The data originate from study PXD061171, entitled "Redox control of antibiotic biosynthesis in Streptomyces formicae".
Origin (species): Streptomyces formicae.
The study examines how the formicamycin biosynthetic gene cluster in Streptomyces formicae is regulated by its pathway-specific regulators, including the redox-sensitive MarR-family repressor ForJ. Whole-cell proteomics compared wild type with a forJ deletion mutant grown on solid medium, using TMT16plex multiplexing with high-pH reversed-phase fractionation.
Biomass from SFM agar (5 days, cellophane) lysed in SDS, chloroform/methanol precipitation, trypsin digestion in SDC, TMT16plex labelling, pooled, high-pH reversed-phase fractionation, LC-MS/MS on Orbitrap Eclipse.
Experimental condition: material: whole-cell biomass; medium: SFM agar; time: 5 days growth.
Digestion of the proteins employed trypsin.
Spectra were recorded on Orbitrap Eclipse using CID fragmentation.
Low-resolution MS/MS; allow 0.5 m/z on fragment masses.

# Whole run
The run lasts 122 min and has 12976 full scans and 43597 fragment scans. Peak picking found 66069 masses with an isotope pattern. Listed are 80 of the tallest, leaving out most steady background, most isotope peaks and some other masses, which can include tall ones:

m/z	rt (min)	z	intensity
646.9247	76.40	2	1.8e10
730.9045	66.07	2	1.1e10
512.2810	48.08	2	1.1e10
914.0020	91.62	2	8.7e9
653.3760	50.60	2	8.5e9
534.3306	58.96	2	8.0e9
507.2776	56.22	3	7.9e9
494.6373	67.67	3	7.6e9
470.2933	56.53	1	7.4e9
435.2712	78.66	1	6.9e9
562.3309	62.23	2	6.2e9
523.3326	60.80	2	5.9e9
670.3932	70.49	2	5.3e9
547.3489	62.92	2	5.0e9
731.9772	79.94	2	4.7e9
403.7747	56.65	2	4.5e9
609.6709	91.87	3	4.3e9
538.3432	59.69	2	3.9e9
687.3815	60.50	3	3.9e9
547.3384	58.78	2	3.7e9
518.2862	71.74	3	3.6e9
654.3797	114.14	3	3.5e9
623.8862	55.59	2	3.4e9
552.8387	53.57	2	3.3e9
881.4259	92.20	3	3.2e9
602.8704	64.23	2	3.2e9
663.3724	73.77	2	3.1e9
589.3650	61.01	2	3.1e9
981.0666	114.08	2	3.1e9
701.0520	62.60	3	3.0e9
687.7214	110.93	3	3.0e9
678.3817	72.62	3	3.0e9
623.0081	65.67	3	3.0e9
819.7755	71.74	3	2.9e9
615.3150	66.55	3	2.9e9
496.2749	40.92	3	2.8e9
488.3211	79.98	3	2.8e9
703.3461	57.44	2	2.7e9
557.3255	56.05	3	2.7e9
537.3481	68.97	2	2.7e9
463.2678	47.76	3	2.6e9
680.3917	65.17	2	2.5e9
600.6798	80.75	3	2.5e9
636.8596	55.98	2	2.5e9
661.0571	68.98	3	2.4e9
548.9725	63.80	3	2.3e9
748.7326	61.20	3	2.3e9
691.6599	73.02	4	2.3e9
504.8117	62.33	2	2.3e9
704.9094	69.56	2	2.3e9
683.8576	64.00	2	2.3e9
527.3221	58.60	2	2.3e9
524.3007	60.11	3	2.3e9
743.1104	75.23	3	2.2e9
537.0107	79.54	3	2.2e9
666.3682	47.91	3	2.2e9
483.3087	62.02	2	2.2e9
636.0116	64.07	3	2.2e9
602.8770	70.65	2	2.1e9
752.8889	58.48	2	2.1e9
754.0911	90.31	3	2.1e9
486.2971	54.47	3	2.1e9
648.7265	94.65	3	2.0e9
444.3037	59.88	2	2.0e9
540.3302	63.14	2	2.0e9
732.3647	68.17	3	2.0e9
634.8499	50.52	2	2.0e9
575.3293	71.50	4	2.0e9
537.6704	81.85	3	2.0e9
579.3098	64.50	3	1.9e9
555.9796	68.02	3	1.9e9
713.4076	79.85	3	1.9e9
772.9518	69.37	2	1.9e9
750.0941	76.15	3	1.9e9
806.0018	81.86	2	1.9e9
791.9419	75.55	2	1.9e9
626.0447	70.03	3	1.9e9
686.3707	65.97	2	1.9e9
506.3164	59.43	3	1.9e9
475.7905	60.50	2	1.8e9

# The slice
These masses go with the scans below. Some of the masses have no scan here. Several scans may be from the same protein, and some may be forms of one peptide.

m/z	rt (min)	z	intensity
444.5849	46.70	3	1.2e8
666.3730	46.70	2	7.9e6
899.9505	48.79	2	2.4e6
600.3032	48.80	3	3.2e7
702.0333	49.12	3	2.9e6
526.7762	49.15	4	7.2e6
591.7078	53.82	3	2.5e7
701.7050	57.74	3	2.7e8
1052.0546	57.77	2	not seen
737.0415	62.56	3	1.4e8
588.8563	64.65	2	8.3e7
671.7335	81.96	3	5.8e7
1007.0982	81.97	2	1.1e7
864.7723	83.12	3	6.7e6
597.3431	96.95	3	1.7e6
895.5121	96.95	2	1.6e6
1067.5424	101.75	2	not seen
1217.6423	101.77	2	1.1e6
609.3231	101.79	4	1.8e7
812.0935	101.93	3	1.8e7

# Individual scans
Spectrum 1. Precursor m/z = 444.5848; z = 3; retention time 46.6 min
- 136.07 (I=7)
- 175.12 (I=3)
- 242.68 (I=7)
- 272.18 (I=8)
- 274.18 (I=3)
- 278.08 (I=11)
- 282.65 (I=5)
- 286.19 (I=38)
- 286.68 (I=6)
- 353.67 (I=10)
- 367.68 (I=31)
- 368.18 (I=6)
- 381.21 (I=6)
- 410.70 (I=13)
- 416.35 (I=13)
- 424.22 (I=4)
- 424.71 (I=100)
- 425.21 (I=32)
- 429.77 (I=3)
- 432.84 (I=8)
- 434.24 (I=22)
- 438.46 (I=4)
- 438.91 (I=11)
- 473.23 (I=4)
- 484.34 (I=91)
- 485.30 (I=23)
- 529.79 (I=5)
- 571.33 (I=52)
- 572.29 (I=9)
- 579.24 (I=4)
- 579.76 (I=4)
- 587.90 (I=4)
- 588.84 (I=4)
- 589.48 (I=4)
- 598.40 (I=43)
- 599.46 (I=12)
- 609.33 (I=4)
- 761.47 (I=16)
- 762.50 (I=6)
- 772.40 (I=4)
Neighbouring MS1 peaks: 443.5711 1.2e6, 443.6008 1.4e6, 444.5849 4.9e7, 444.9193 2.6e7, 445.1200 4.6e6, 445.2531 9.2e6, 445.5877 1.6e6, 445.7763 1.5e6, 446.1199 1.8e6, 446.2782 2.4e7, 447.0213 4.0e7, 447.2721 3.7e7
Candidate: [+304.2071]-EHYNPIVR
Conf.: 0.99
Marked peaks:
ion	m/z
imm. Y	136.07
y1	175.12
y4++	242.68
y2	274.18
b2++	286.19
b3++	367.68
y6++	381.21
b4++	424.71
b1	434.24
parent-H2O+++	438.91
b5++	473.23
y4	484.34
y4 13C	485.30
b6++	529.79
b2	571.33
b2 13C	572.29
b7++	579.24
y5	598.40
y5 13C	599.46
y6	761.47
y6 13C	762.50

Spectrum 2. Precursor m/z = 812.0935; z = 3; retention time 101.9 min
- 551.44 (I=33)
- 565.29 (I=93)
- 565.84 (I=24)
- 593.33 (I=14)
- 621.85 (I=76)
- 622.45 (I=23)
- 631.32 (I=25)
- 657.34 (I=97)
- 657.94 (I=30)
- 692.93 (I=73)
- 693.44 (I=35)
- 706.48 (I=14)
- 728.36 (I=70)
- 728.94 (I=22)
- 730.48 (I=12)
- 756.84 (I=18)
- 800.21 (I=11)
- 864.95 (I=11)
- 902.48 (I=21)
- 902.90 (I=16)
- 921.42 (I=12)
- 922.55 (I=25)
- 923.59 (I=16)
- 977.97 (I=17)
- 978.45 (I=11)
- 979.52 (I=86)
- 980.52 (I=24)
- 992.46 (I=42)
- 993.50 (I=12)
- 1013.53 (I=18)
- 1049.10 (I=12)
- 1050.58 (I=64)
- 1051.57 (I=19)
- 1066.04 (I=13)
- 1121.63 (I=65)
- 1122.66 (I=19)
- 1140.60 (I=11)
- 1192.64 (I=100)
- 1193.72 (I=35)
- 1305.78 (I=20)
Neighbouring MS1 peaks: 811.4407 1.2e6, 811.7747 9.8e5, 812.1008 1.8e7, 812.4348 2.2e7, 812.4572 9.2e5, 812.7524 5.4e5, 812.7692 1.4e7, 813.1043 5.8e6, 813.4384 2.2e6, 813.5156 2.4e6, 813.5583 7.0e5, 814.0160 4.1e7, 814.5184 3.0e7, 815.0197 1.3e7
Candidate: [+304.2071]-NPDVFDHLAAAGSELLAAYR
Conf.: 0.99
Marked peaks:
ion	m/z
b7++	565.29
y5	593.33
b8++	621.85
b3	631.32
b9++	657.34
b10++	692.93
y6	706.48
b11++	728.36
b4	730.48
b12++	756.84
b14++	864.95
y17++	902.48
b15++	921.42
y8	922.55
y8 13C	923.59
b16++	977.97
y9	979.52
y9 13C	980.52
b6	992.46
b6 13C	993.50
b17++	1013.53
b18++	1049.10
y10	1050.58
y10 13C	1051.57
y11	1121.63
y11 13C	1122.66
y12	1192.64
y12 13C	1193.72
y13	1305.78

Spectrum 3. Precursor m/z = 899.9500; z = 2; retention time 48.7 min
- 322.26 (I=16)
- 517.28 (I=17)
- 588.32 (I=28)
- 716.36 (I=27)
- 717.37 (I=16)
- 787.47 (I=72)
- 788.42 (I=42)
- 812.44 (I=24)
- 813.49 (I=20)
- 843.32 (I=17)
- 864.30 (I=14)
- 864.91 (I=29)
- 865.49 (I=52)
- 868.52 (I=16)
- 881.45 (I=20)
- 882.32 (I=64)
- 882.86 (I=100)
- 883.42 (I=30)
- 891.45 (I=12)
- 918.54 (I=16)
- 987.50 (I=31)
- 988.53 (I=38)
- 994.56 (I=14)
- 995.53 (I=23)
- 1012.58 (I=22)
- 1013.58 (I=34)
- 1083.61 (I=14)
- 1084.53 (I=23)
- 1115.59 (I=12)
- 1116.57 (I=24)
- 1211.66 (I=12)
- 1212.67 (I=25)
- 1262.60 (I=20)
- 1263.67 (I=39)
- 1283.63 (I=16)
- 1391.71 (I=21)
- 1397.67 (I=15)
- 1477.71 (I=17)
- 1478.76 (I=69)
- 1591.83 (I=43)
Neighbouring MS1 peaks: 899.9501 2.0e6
Candidate: AHLSQFQSIAQANGGNR
Conf.: 0.99
Marked peaks:
ion	m/z
b3	322.26
y5	517.28
y6	588.32
y7	716.36
y7 13C	717.37
y8	787.47
y8 13C	788.42
b7	812.44
b8-H2O	881.45
y10	987.50
b9-H2O	994.56
b9-NH3	995.53
b9	1012.58
b10	1083.61
y11	1115.59
b11	1211.66
y12	1262.60
y14	1477.71

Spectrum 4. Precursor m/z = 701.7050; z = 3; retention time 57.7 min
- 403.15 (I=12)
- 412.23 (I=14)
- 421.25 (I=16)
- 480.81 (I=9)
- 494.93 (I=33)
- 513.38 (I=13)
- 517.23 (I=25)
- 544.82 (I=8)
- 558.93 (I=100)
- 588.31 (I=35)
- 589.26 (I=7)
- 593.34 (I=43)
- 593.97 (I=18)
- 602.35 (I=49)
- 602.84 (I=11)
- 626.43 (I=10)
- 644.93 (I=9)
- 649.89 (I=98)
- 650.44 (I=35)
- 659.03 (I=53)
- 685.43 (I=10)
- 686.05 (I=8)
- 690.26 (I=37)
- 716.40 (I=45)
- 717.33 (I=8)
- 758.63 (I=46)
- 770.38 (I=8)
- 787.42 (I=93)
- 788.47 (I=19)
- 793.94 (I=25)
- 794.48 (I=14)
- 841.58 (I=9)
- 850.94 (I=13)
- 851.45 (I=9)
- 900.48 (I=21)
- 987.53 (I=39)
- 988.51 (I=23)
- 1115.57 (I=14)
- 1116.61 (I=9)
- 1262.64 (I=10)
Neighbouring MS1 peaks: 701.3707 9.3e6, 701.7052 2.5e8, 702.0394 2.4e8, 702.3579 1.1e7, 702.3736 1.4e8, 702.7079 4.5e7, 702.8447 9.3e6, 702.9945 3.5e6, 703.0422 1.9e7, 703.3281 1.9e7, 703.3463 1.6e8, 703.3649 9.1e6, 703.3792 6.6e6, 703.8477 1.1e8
Against scan 3, this peptide measures about 304.21 Da heavier. Recurring here: scan 3's y5, y6, y7, y8, y10, y11 and y12. Shifted by that mass: that scan's b3 to 626.43.
Candidate: [+304.2071]-AHLSQFQSIAQANGGNR
Conf.: 0.99
Marked peaks:
ion	m/z
y4	403.15
b5++	421.25
b2	513.38
y5	517.23
y6	588.31
y6 13C	589.26
b8-H2O++	593.34
b8++	602.35
b3	626.43
b9-H2O++	649.89
b9++	659.03
a4 or b10-H2O++	685.43
y7	716.40
y7 13C	717.33
b11++	758.63
y8-NH3	770.38
y8	787.42
y8 13C	788.47
b12++	793.94
b5	841.58
b13++	850.94
y9	900.48
y10	987.53
y11	1115.57
y12	1262.64

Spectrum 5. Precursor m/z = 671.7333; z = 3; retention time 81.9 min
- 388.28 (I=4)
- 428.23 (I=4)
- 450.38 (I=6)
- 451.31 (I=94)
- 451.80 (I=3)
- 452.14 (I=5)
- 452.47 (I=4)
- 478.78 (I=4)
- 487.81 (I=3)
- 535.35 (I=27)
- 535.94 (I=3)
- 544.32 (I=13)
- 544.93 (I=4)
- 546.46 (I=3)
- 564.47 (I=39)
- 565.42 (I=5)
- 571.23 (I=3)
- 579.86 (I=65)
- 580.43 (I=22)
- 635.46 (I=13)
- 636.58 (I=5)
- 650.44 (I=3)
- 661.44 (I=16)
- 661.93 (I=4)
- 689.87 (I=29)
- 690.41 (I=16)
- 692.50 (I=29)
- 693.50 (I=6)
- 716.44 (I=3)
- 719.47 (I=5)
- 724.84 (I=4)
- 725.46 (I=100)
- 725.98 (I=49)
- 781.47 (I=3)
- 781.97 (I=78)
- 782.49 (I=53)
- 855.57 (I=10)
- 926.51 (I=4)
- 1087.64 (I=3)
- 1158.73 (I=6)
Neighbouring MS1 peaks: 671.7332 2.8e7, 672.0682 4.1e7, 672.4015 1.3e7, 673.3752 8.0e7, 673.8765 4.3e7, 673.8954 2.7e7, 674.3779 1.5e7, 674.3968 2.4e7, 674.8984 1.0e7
Candidate: [+304.2071]-TLAEGPTLAYGALK[+304.2071]
Conf.: 0.99
Marked peaks:
ion	m/z
y1	451.31
b7-H2O++	478.78
b7++	487.81
b8-H2O++	535.35
b8++	544.32
y2-H2O	546.46
y2	564.47
y2 13C	565.42
b9++	579.86
y3	635.46
y3 13C	636.58
b10++	661.44
b11++	689.87
y4	692.50
y4 13C	693.50
b12-H2O++	716.44
b4	719.47
b12++	725.46
b13++	781.97
y5	855.57
y6	926.51
b8	1087.64
b9	1158.73

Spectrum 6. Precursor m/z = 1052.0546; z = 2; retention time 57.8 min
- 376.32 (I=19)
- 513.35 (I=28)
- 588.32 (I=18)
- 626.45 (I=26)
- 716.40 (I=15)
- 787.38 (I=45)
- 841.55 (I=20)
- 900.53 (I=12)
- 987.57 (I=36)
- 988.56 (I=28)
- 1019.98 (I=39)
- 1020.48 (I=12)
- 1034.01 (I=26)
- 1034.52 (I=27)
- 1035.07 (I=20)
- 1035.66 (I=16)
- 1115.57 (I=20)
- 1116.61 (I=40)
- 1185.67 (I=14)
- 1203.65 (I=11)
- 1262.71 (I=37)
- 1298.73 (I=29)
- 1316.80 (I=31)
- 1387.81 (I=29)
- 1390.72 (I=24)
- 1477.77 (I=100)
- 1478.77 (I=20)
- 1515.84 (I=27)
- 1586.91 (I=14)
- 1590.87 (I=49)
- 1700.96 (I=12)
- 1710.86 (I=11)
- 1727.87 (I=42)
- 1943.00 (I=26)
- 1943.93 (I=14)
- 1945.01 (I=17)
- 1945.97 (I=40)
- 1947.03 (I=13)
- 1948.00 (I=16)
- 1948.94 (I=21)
The same neutral mass as scan 4, at another charge and at about the same time. Shared peaks include scan 4's b5, y6, y7, y8, y9, y10, y11 and y12.
Candidate: [+304.2071]-AHLSQFQSIAQANGGNR
Conf.: 0.99
Marked peaks:
ion	m/z
b1	376.32
b2	513.35
y6	588.32
b3	626.45
y7	716.40
y8	787.38
b5	841.55
y9	900.53
y10	987.57
b6	988.56
y11	1115.57
b7	1116.61
b8-H2O	1185.67
b8	1203.65
y12	1262.71
b9-H2O	1298.73
b9	1316.80
b10	1387.81
y13	1390.72
y14	1477.77
y14 13C	1478.77
b11	1515.84
b12	1586.91
y15	1590.87
b13	1700.96
y16-NH3	1710.86
y16	1727.87

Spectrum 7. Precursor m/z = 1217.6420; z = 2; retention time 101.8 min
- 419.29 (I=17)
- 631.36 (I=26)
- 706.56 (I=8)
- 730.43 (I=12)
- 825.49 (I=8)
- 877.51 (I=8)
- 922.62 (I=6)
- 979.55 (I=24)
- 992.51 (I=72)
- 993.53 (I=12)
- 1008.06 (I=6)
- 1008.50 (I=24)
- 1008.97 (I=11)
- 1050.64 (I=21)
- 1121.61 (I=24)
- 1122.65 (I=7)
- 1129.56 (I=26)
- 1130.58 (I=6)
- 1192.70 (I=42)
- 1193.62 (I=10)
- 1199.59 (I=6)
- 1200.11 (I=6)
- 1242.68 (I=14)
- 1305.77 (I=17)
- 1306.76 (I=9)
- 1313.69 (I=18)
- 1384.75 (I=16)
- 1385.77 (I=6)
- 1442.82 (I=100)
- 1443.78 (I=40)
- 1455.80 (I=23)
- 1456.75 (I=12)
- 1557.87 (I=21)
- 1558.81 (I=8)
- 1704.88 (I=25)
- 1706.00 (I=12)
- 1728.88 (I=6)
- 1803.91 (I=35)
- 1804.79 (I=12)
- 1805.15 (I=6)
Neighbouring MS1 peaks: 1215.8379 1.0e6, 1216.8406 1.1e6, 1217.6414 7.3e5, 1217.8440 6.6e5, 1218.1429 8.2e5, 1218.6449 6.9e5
Same neutral mass as scan 2, at another charge and at about the same time. Recurring here: that scan's b6, y6, y8, y9, y10, y11, y12 and y13.
Candidate: [+304.2071]-NPDVFDHLAAAGSELLAAYR
Conf.: 0.99
Marked peaks:
ion	m/z
b1	419.29
b3	631.36
y6	706.56
b4	730.43
b5	877.51
y8	922.62
y9	979.55
b6	992.51
b6 13C	993.53
y19++	1008.50
y10	1050.64
y11	1121.61
y11 13C	1122.65
b7	1129.56
b7 13C	1130.58
y12	1192.70
y12 13C	1193.62
b8	1242.68
y13	1305.77
y13 13C	1306.76
b9	1313.69
b10	1384.75
b10 13C	1385.77
y14	1442.82
y14 13C	1443.78
b11	1455.80
b11 13C	1456.75
y15	1557.87
y15 13C	1558.81
y16	1704.88
y16 13C	1706.00
b14	1728.88
y17	1803.91
y17 13C	1804.79

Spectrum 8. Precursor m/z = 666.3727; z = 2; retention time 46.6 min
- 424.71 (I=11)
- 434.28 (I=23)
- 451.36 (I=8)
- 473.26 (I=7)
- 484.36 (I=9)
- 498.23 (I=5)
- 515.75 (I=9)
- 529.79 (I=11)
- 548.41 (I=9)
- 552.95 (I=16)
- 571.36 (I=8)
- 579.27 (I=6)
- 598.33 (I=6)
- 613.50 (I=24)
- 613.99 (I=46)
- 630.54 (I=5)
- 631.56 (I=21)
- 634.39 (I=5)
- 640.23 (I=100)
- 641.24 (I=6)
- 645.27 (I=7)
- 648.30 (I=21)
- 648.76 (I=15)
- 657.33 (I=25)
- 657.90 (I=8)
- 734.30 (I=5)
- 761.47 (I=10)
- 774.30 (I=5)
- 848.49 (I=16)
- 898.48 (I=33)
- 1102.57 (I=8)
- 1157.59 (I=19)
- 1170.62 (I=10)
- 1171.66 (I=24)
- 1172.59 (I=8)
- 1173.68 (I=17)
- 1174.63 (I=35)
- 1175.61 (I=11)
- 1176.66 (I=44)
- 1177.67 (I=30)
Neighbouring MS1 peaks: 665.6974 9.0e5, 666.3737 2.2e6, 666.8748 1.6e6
The same neutral mass as scan 1, at another charge and at about the same time. Shared peaks include that scan's b1, b2, b4++, b5++, b6++, y4, y5 and y6.
Candidate: [+304.2071]-EHYNPIVR
Conf.: 0.99
Marked peaks:
ion	m/z
b4++	424.71
b1	434.28
b5++	473.26
y4	484.36
b6++	529.79
b2	571.36
y5	598.33
parent-H2O++	657.33
b3	734.30
y6	761.47
b4	848.49
y7	898.48
b7	1157.59

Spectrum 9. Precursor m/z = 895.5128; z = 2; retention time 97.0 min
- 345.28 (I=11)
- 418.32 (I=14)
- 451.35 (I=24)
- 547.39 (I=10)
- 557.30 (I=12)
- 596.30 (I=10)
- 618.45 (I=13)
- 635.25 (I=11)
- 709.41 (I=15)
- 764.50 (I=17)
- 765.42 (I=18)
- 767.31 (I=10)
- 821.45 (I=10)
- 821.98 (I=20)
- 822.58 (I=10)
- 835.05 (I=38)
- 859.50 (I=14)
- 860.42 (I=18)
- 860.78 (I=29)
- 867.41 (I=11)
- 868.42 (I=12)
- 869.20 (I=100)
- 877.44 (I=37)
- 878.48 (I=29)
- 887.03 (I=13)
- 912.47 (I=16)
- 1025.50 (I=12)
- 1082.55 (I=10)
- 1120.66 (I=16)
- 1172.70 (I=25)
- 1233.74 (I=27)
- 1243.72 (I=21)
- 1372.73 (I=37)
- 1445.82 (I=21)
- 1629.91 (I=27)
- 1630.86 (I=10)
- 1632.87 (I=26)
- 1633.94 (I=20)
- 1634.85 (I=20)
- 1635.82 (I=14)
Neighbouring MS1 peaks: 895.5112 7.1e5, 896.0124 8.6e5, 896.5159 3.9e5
Candidate: [+304.2071]-IEAFINQLPDVAR
Conf.: 0.99
Marked peaks:
ion	m/z
y3	345.28
b1	418.32
b2	547.39
y5	557.30
b3	618.45
b4	765.42
b5-H2O	860.42
y8	912.47
y9	1025.50
b7	1120.66
y10	1172.70
b8	1233.74
y11	1243.72
y12	1372.73
b10	1445.82

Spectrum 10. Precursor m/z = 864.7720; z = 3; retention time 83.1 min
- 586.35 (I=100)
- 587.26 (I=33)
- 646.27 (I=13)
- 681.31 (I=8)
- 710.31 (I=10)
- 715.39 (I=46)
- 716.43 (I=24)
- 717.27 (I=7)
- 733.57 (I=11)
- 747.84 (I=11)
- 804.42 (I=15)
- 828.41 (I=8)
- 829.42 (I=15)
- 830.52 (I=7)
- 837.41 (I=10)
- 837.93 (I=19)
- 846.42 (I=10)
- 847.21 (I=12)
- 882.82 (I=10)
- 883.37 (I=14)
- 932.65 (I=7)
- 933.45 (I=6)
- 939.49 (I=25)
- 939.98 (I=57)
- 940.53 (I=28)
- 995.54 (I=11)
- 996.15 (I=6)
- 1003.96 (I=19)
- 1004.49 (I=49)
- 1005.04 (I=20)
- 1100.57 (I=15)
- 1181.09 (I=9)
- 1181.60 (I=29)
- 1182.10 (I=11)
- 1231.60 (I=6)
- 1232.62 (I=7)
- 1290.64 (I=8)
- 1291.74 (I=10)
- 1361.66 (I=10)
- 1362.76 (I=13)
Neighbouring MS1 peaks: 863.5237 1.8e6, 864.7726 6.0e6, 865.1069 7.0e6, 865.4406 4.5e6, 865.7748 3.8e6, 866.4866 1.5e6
Candidate: [+304.2071]-TLDVAQGTAEAGC[+57.0215]WLEPSAVGR
Conf.: 0.90
Marked peaks:
ion	m/z
y6	586.35
y6 13C	587.26
b11++	681.31
b12++	710.31
y7	715.39
b4	733.57
b5	804.42
y8	828.41
b14++	883.37
b6	932.65
b15++	939.49
b16++	1004.49
b20++	1181.09
y11	1231.60
b10	1290.64
b11	1361.66

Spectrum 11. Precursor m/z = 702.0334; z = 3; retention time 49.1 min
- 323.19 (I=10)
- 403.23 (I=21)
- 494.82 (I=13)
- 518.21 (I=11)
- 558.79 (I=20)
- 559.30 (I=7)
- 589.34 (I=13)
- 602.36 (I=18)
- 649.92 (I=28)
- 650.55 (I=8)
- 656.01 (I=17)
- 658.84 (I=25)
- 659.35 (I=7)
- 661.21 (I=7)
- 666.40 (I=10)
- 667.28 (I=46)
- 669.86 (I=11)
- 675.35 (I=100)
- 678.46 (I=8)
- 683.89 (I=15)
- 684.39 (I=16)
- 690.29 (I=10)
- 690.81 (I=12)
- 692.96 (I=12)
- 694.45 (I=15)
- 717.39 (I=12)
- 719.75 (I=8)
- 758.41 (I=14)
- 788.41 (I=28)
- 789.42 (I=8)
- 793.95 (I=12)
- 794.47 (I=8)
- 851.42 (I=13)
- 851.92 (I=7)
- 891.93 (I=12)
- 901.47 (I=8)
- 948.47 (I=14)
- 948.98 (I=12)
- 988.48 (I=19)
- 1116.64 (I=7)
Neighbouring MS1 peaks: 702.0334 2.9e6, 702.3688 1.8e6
Relative to scan 4, this peptide measures about 0.99 Da heavier. Shared peaks include scan 4's b8++, b9++, b11++, b12++, b13++ and y4.
Candidate: [+304.2071]-AHLSQFQSIAQAN[+0.9840]GGNR
Conf.: 0.98
Marked peaks:
ion	m/z
y4	403.23
y10++ or b6++	494.82
y5	518.21
y11++ or b7++	558.79
y6	589.34
b8++	602.36
b9-H2O++	649.92
b9++	658.84
b10++	694.45
y7	717.39
b11++	758.41
y8	788.41
y8 13C	789.42
b12++	793.95
b13++	851.42
y9	901.47
y10	988.48

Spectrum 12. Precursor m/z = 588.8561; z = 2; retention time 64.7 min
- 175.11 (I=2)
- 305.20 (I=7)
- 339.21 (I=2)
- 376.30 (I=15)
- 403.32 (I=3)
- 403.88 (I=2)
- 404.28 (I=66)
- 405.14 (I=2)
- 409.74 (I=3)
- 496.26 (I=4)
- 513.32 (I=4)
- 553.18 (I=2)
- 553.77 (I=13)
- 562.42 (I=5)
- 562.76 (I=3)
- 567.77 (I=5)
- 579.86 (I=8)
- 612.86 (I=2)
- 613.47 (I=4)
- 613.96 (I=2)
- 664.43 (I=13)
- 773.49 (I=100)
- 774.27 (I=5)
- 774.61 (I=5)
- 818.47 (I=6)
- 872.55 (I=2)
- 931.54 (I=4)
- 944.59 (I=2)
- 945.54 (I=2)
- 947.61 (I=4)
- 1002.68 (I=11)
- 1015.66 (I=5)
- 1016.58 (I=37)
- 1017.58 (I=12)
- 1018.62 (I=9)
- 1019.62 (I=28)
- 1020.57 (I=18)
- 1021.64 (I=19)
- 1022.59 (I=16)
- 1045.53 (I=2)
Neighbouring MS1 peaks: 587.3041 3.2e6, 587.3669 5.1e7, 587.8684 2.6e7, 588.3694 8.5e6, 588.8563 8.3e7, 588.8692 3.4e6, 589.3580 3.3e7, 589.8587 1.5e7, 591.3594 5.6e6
Candidate: [+304.2071]-VPYPGLAR
Conf.: 0.95
Marked peaks:
ion	m/z
y1	175.11
a1	376.30
b1	404.28
b1 13C	405.14
y5-NH3	496.26
y5	513.32
parent-H2O++	579.86
b3	664.43
y7	773.49
b5	818.47
b6	931.54
b7	1002.68

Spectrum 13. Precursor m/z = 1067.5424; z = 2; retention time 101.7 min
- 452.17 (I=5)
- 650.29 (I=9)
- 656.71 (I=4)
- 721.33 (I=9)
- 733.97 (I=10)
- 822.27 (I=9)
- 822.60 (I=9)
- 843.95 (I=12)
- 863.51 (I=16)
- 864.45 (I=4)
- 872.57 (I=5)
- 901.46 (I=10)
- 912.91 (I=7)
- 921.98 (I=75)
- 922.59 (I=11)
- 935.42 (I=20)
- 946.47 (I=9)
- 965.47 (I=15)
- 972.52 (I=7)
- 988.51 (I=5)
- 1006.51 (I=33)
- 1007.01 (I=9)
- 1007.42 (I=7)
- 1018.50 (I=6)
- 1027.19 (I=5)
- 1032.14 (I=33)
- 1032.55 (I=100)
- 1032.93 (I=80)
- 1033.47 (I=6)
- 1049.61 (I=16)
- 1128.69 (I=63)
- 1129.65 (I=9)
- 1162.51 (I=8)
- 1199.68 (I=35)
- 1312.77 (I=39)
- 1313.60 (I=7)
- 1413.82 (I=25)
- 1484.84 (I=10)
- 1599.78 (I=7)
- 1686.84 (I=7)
Candidate: [+304.2071]-FNTSFAGVALTADSGVSW
Conf.: 0.99
Marked peaks:
ion	m/z
b1	452.17
y6	650.29
y7	721.33
y8	822.27
b5	901.46
y9	935.42
b6	972.52
y10-H2O	988.51
y10	1006.51
b8	1128.69
b8 13C	1129.65
y12	1162.51
b9	1199.68
b10	1312.77
b10 13C	1313.60
b11	1413.82
b12	1484.84
b13	1599.78
b14	1686.84

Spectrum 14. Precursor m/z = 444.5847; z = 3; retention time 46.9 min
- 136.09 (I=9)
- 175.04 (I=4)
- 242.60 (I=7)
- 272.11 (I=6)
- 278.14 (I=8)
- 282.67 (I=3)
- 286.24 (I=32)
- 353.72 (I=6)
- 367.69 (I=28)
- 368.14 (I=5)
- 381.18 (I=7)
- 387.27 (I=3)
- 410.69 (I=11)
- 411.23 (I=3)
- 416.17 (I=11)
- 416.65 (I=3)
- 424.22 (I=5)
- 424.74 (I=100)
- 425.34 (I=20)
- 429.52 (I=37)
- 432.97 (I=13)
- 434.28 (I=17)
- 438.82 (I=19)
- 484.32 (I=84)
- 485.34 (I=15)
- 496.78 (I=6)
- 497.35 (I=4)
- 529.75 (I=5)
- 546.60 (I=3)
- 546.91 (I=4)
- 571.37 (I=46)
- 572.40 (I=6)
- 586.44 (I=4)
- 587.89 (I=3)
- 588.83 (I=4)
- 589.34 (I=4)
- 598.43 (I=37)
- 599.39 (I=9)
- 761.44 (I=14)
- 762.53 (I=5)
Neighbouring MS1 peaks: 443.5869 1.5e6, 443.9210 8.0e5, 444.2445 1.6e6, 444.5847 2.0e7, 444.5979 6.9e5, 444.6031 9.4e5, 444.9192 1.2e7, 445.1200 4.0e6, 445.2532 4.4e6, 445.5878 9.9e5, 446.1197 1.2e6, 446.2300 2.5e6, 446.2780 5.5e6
The same precursor as scan 1 and at about the same time. Shared peaks include that scan's b4++, b6++, y1, y4, y4++, y5, y6 and y6++.
Candidate: [+304.2071]-EHYNPIVR
Conf.: 0.99
Marked peaks:
ion	m/z
imm. Y	136.09
y1	175.04
y4++	242.60
b2++	286.24
b3++	367.69
y6++	381.18
y3	387.27
b4-H2O++ or b4-NH3++	416.17
b4++	424.74
b1	434.28
parent-H2O+++	438.82
y4	484.32
y4 13C	485.34
b6++	529.75
b2	571.37
b2 13C	572.40
y5	598.43
y5 13C	599.39
y6	761.44
y6 13C	762.53

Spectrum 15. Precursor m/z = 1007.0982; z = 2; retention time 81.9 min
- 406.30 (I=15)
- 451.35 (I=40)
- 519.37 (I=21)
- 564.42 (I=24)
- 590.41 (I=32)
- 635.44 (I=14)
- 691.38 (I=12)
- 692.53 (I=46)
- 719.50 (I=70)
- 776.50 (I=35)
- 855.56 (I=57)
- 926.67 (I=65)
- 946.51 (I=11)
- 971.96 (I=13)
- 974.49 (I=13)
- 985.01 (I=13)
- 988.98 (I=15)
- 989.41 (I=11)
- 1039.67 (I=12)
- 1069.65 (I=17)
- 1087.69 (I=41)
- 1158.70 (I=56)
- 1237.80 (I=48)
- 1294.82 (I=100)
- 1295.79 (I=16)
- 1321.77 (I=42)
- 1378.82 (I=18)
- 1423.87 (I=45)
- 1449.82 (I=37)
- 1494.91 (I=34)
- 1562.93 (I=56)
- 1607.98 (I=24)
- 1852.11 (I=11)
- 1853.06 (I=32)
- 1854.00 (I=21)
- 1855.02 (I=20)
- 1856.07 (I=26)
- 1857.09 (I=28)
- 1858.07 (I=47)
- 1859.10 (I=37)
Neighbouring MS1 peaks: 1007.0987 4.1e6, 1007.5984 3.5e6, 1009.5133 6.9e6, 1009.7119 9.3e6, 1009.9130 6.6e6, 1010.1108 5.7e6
The same neutral mass as scan 5, in a different charge state and at about the same time. Recurring here: that scan's b8, b9, y1, y2, y3, y4, y5 and y6.
Candidate: [+304.2071]-TLAEGPTLAYGALK[+304.2071]
Conf.: 0.99
Marked peaks:
ion	m/z
b1	406.30
y1	451.35
b2	519.37
y2	564.42
b3	590.41
y3	635.44
a4	691.38
y4	692.53
b4	719.50
b5	776.50
y5	855.56
y6	926.67
a7	946.51
b7	974.49
y7	1039.67
b8-H2O	1069.65
b8	1087.69
b9	1158.70
y9	1237.80
y10	1294.82
y10 13C	1295.79
b10	1321.77
b11	1378.82
y11	1423.87
b12	1449.82
y12	1494.91
b13	1562.93
y13	1607.98

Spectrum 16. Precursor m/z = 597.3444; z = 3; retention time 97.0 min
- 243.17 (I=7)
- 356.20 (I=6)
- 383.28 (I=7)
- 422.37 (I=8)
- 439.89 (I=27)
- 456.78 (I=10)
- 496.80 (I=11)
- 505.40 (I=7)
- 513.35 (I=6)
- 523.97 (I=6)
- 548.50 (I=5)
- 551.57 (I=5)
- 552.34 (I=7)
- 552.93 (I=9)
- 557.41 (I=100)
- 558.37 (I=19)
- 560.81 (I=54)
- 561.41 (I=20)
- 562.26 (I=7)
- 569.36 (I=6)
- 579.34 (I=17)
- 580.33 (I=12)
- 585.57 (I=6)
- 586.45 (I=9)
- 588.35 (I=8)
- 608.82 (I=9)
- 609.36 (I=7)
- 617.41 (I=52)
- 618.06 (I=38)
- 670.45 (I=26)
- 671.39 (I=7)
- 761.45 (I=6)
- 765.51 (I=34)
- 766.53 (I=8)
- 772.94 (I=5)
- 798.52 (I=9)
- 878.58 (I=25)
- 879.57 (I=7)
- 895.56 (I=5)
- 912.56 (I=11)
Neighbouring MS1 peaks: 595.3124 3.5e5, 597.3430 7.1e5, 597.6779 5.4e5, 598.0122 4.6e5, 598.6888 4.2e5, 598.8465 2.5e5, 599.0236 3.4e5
The same neutral mass as scan 9, in a different charge state and at about the same time. The peaks in common include scan 9's b4, y5 and y8.
Candidate: [+304.2071]-IEAFINQLPDVAR
Conf.: 0.99
Marked peaks:
ion	m/z
b5++	439.89
y8++	456.78
b6++	496.80
y9++	513.35
y5	557.41
y5 13C	558.37
b7++	560.81
b8++	617.41
y6	670.45
y6 13C	671.39
b4	765.51
b4 13C	766.53
b11++	772.94
y7	798.52
b5	878.58
b5 13C	879.57
y8-NH3	895.56
y8	912.56

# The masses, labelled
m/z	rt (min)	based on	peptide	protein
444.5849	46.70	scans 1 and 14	[+304.2071]-EHYNPIVR	Enoyl-CoA hydratase (A0A291QFD4)
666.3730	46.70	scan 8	[+304.2071]-EHYNPIVR	Enoyl-CoA hydratase (A0A291QFD4)
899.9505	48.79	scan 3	AHLSQFQSIAQANGGNR	Aminopeptidase Y (Arg, Lys, Leu preference) (A0A291QII5)
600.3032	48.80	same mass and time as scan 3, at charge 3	AHLSQFQSIAQANGGNR	Aminopeptidase Y (Arg, Lys, Leu preference) (A0A291QII5)
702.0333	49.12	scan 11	[+304.2071]-AHLSQFQSIAQAN[+0.9840]GGNR	Aminopeptidase Y (Arg, Lys, Leu preference) (A0A291QII5)
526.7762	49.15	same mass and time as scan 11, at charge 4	[+304.2071]-AHLSQFQSIAQAN[+0.9840]GGNR	Aminopeptidase Y (Arg, Lys, Leu preference) (A0A291QII5)
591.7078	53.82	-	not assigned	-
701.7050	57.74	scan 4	[+304.2071]-AHLSQFQSIAQANGGNR	Aminopeptidase Y (Arg, Lys, Leu preference) (A0A291QII5)
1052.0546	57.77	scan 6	[+304.2071]-AHLSQFQSIAQANGGNR	Aminopeptidase Y (Arg, Lys, Leu preference) (A0A291QII5)
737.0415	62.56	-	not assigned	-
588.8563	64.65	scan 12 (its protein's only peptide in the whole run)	[+304.2071]-VPYPGLAR	Amino acid ABC transporter substrate-binding protein (A0A291QE60) (rests on one peptide)
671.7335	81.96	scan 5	[+304.2071]-TLAEGPTLAYGALK[+304.2071]	Enoyl-CoA hydratase (A0A291QFD4)
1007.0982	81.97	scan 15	[+304.2071]-TLAEGPTLAYGALK[+304.2071]	Enoyl-CoA hydratase (A0A291QFD4)
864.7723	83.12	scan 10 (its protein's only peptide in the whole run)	[+304.2071]-TLDVAQGTAEAGC[+57.0215]WLEPSAVGR	N-acetyltransferase domain-containing protein (A0A291Q351) (rests on one peptide)
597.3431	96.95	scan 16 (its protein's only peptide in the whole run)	[+304.2071]-IEAFINQLPDVAR	Putative integral membrane protein (A0A291QEM5) (rests on one peptide)
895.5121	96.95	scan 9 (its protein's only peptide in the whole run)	[+304.2071]-IEAFINQLPDVAR	Putative integral membrane protein (A0A291QEM5) (rests on one peptide)
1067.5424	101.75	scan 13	[+304.2071]-FNTSFAGVALTADSGVSW	Enoyl-CoA hydratase (A0A291QFD4)
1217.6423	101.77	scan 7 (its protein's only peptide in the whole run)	[+304.2071]-NPDVFDHLAAAGSELLAAYR	DUF5304 domain-containing protein (A0A291Q5Q9) (rests on one peptide)
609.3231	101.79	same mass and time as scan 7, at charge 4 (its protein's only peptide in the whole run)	[+304.2071]-NPDVFDHLAAAGSELLAAYR	DUF5304 domain-containing protein (A0A291Q5Q9) (rests on one peptide)
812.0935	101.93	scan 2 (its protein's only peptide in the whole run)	[+304.2071]-NPDVFDHLAAAGSELLAAYR	DUF5304 domain-containing protein (A0A291Q5Q9) (rests on one peptide)

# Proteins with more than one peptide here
- Scans 1, 5, 8, 13, 14 and 15: 3 peptides of Enoyl-CoA hydratase (KY5_5250c, A0A291QFD4). These scans cover residues 90-97, 136-153 and 204-217 of its 266 residues.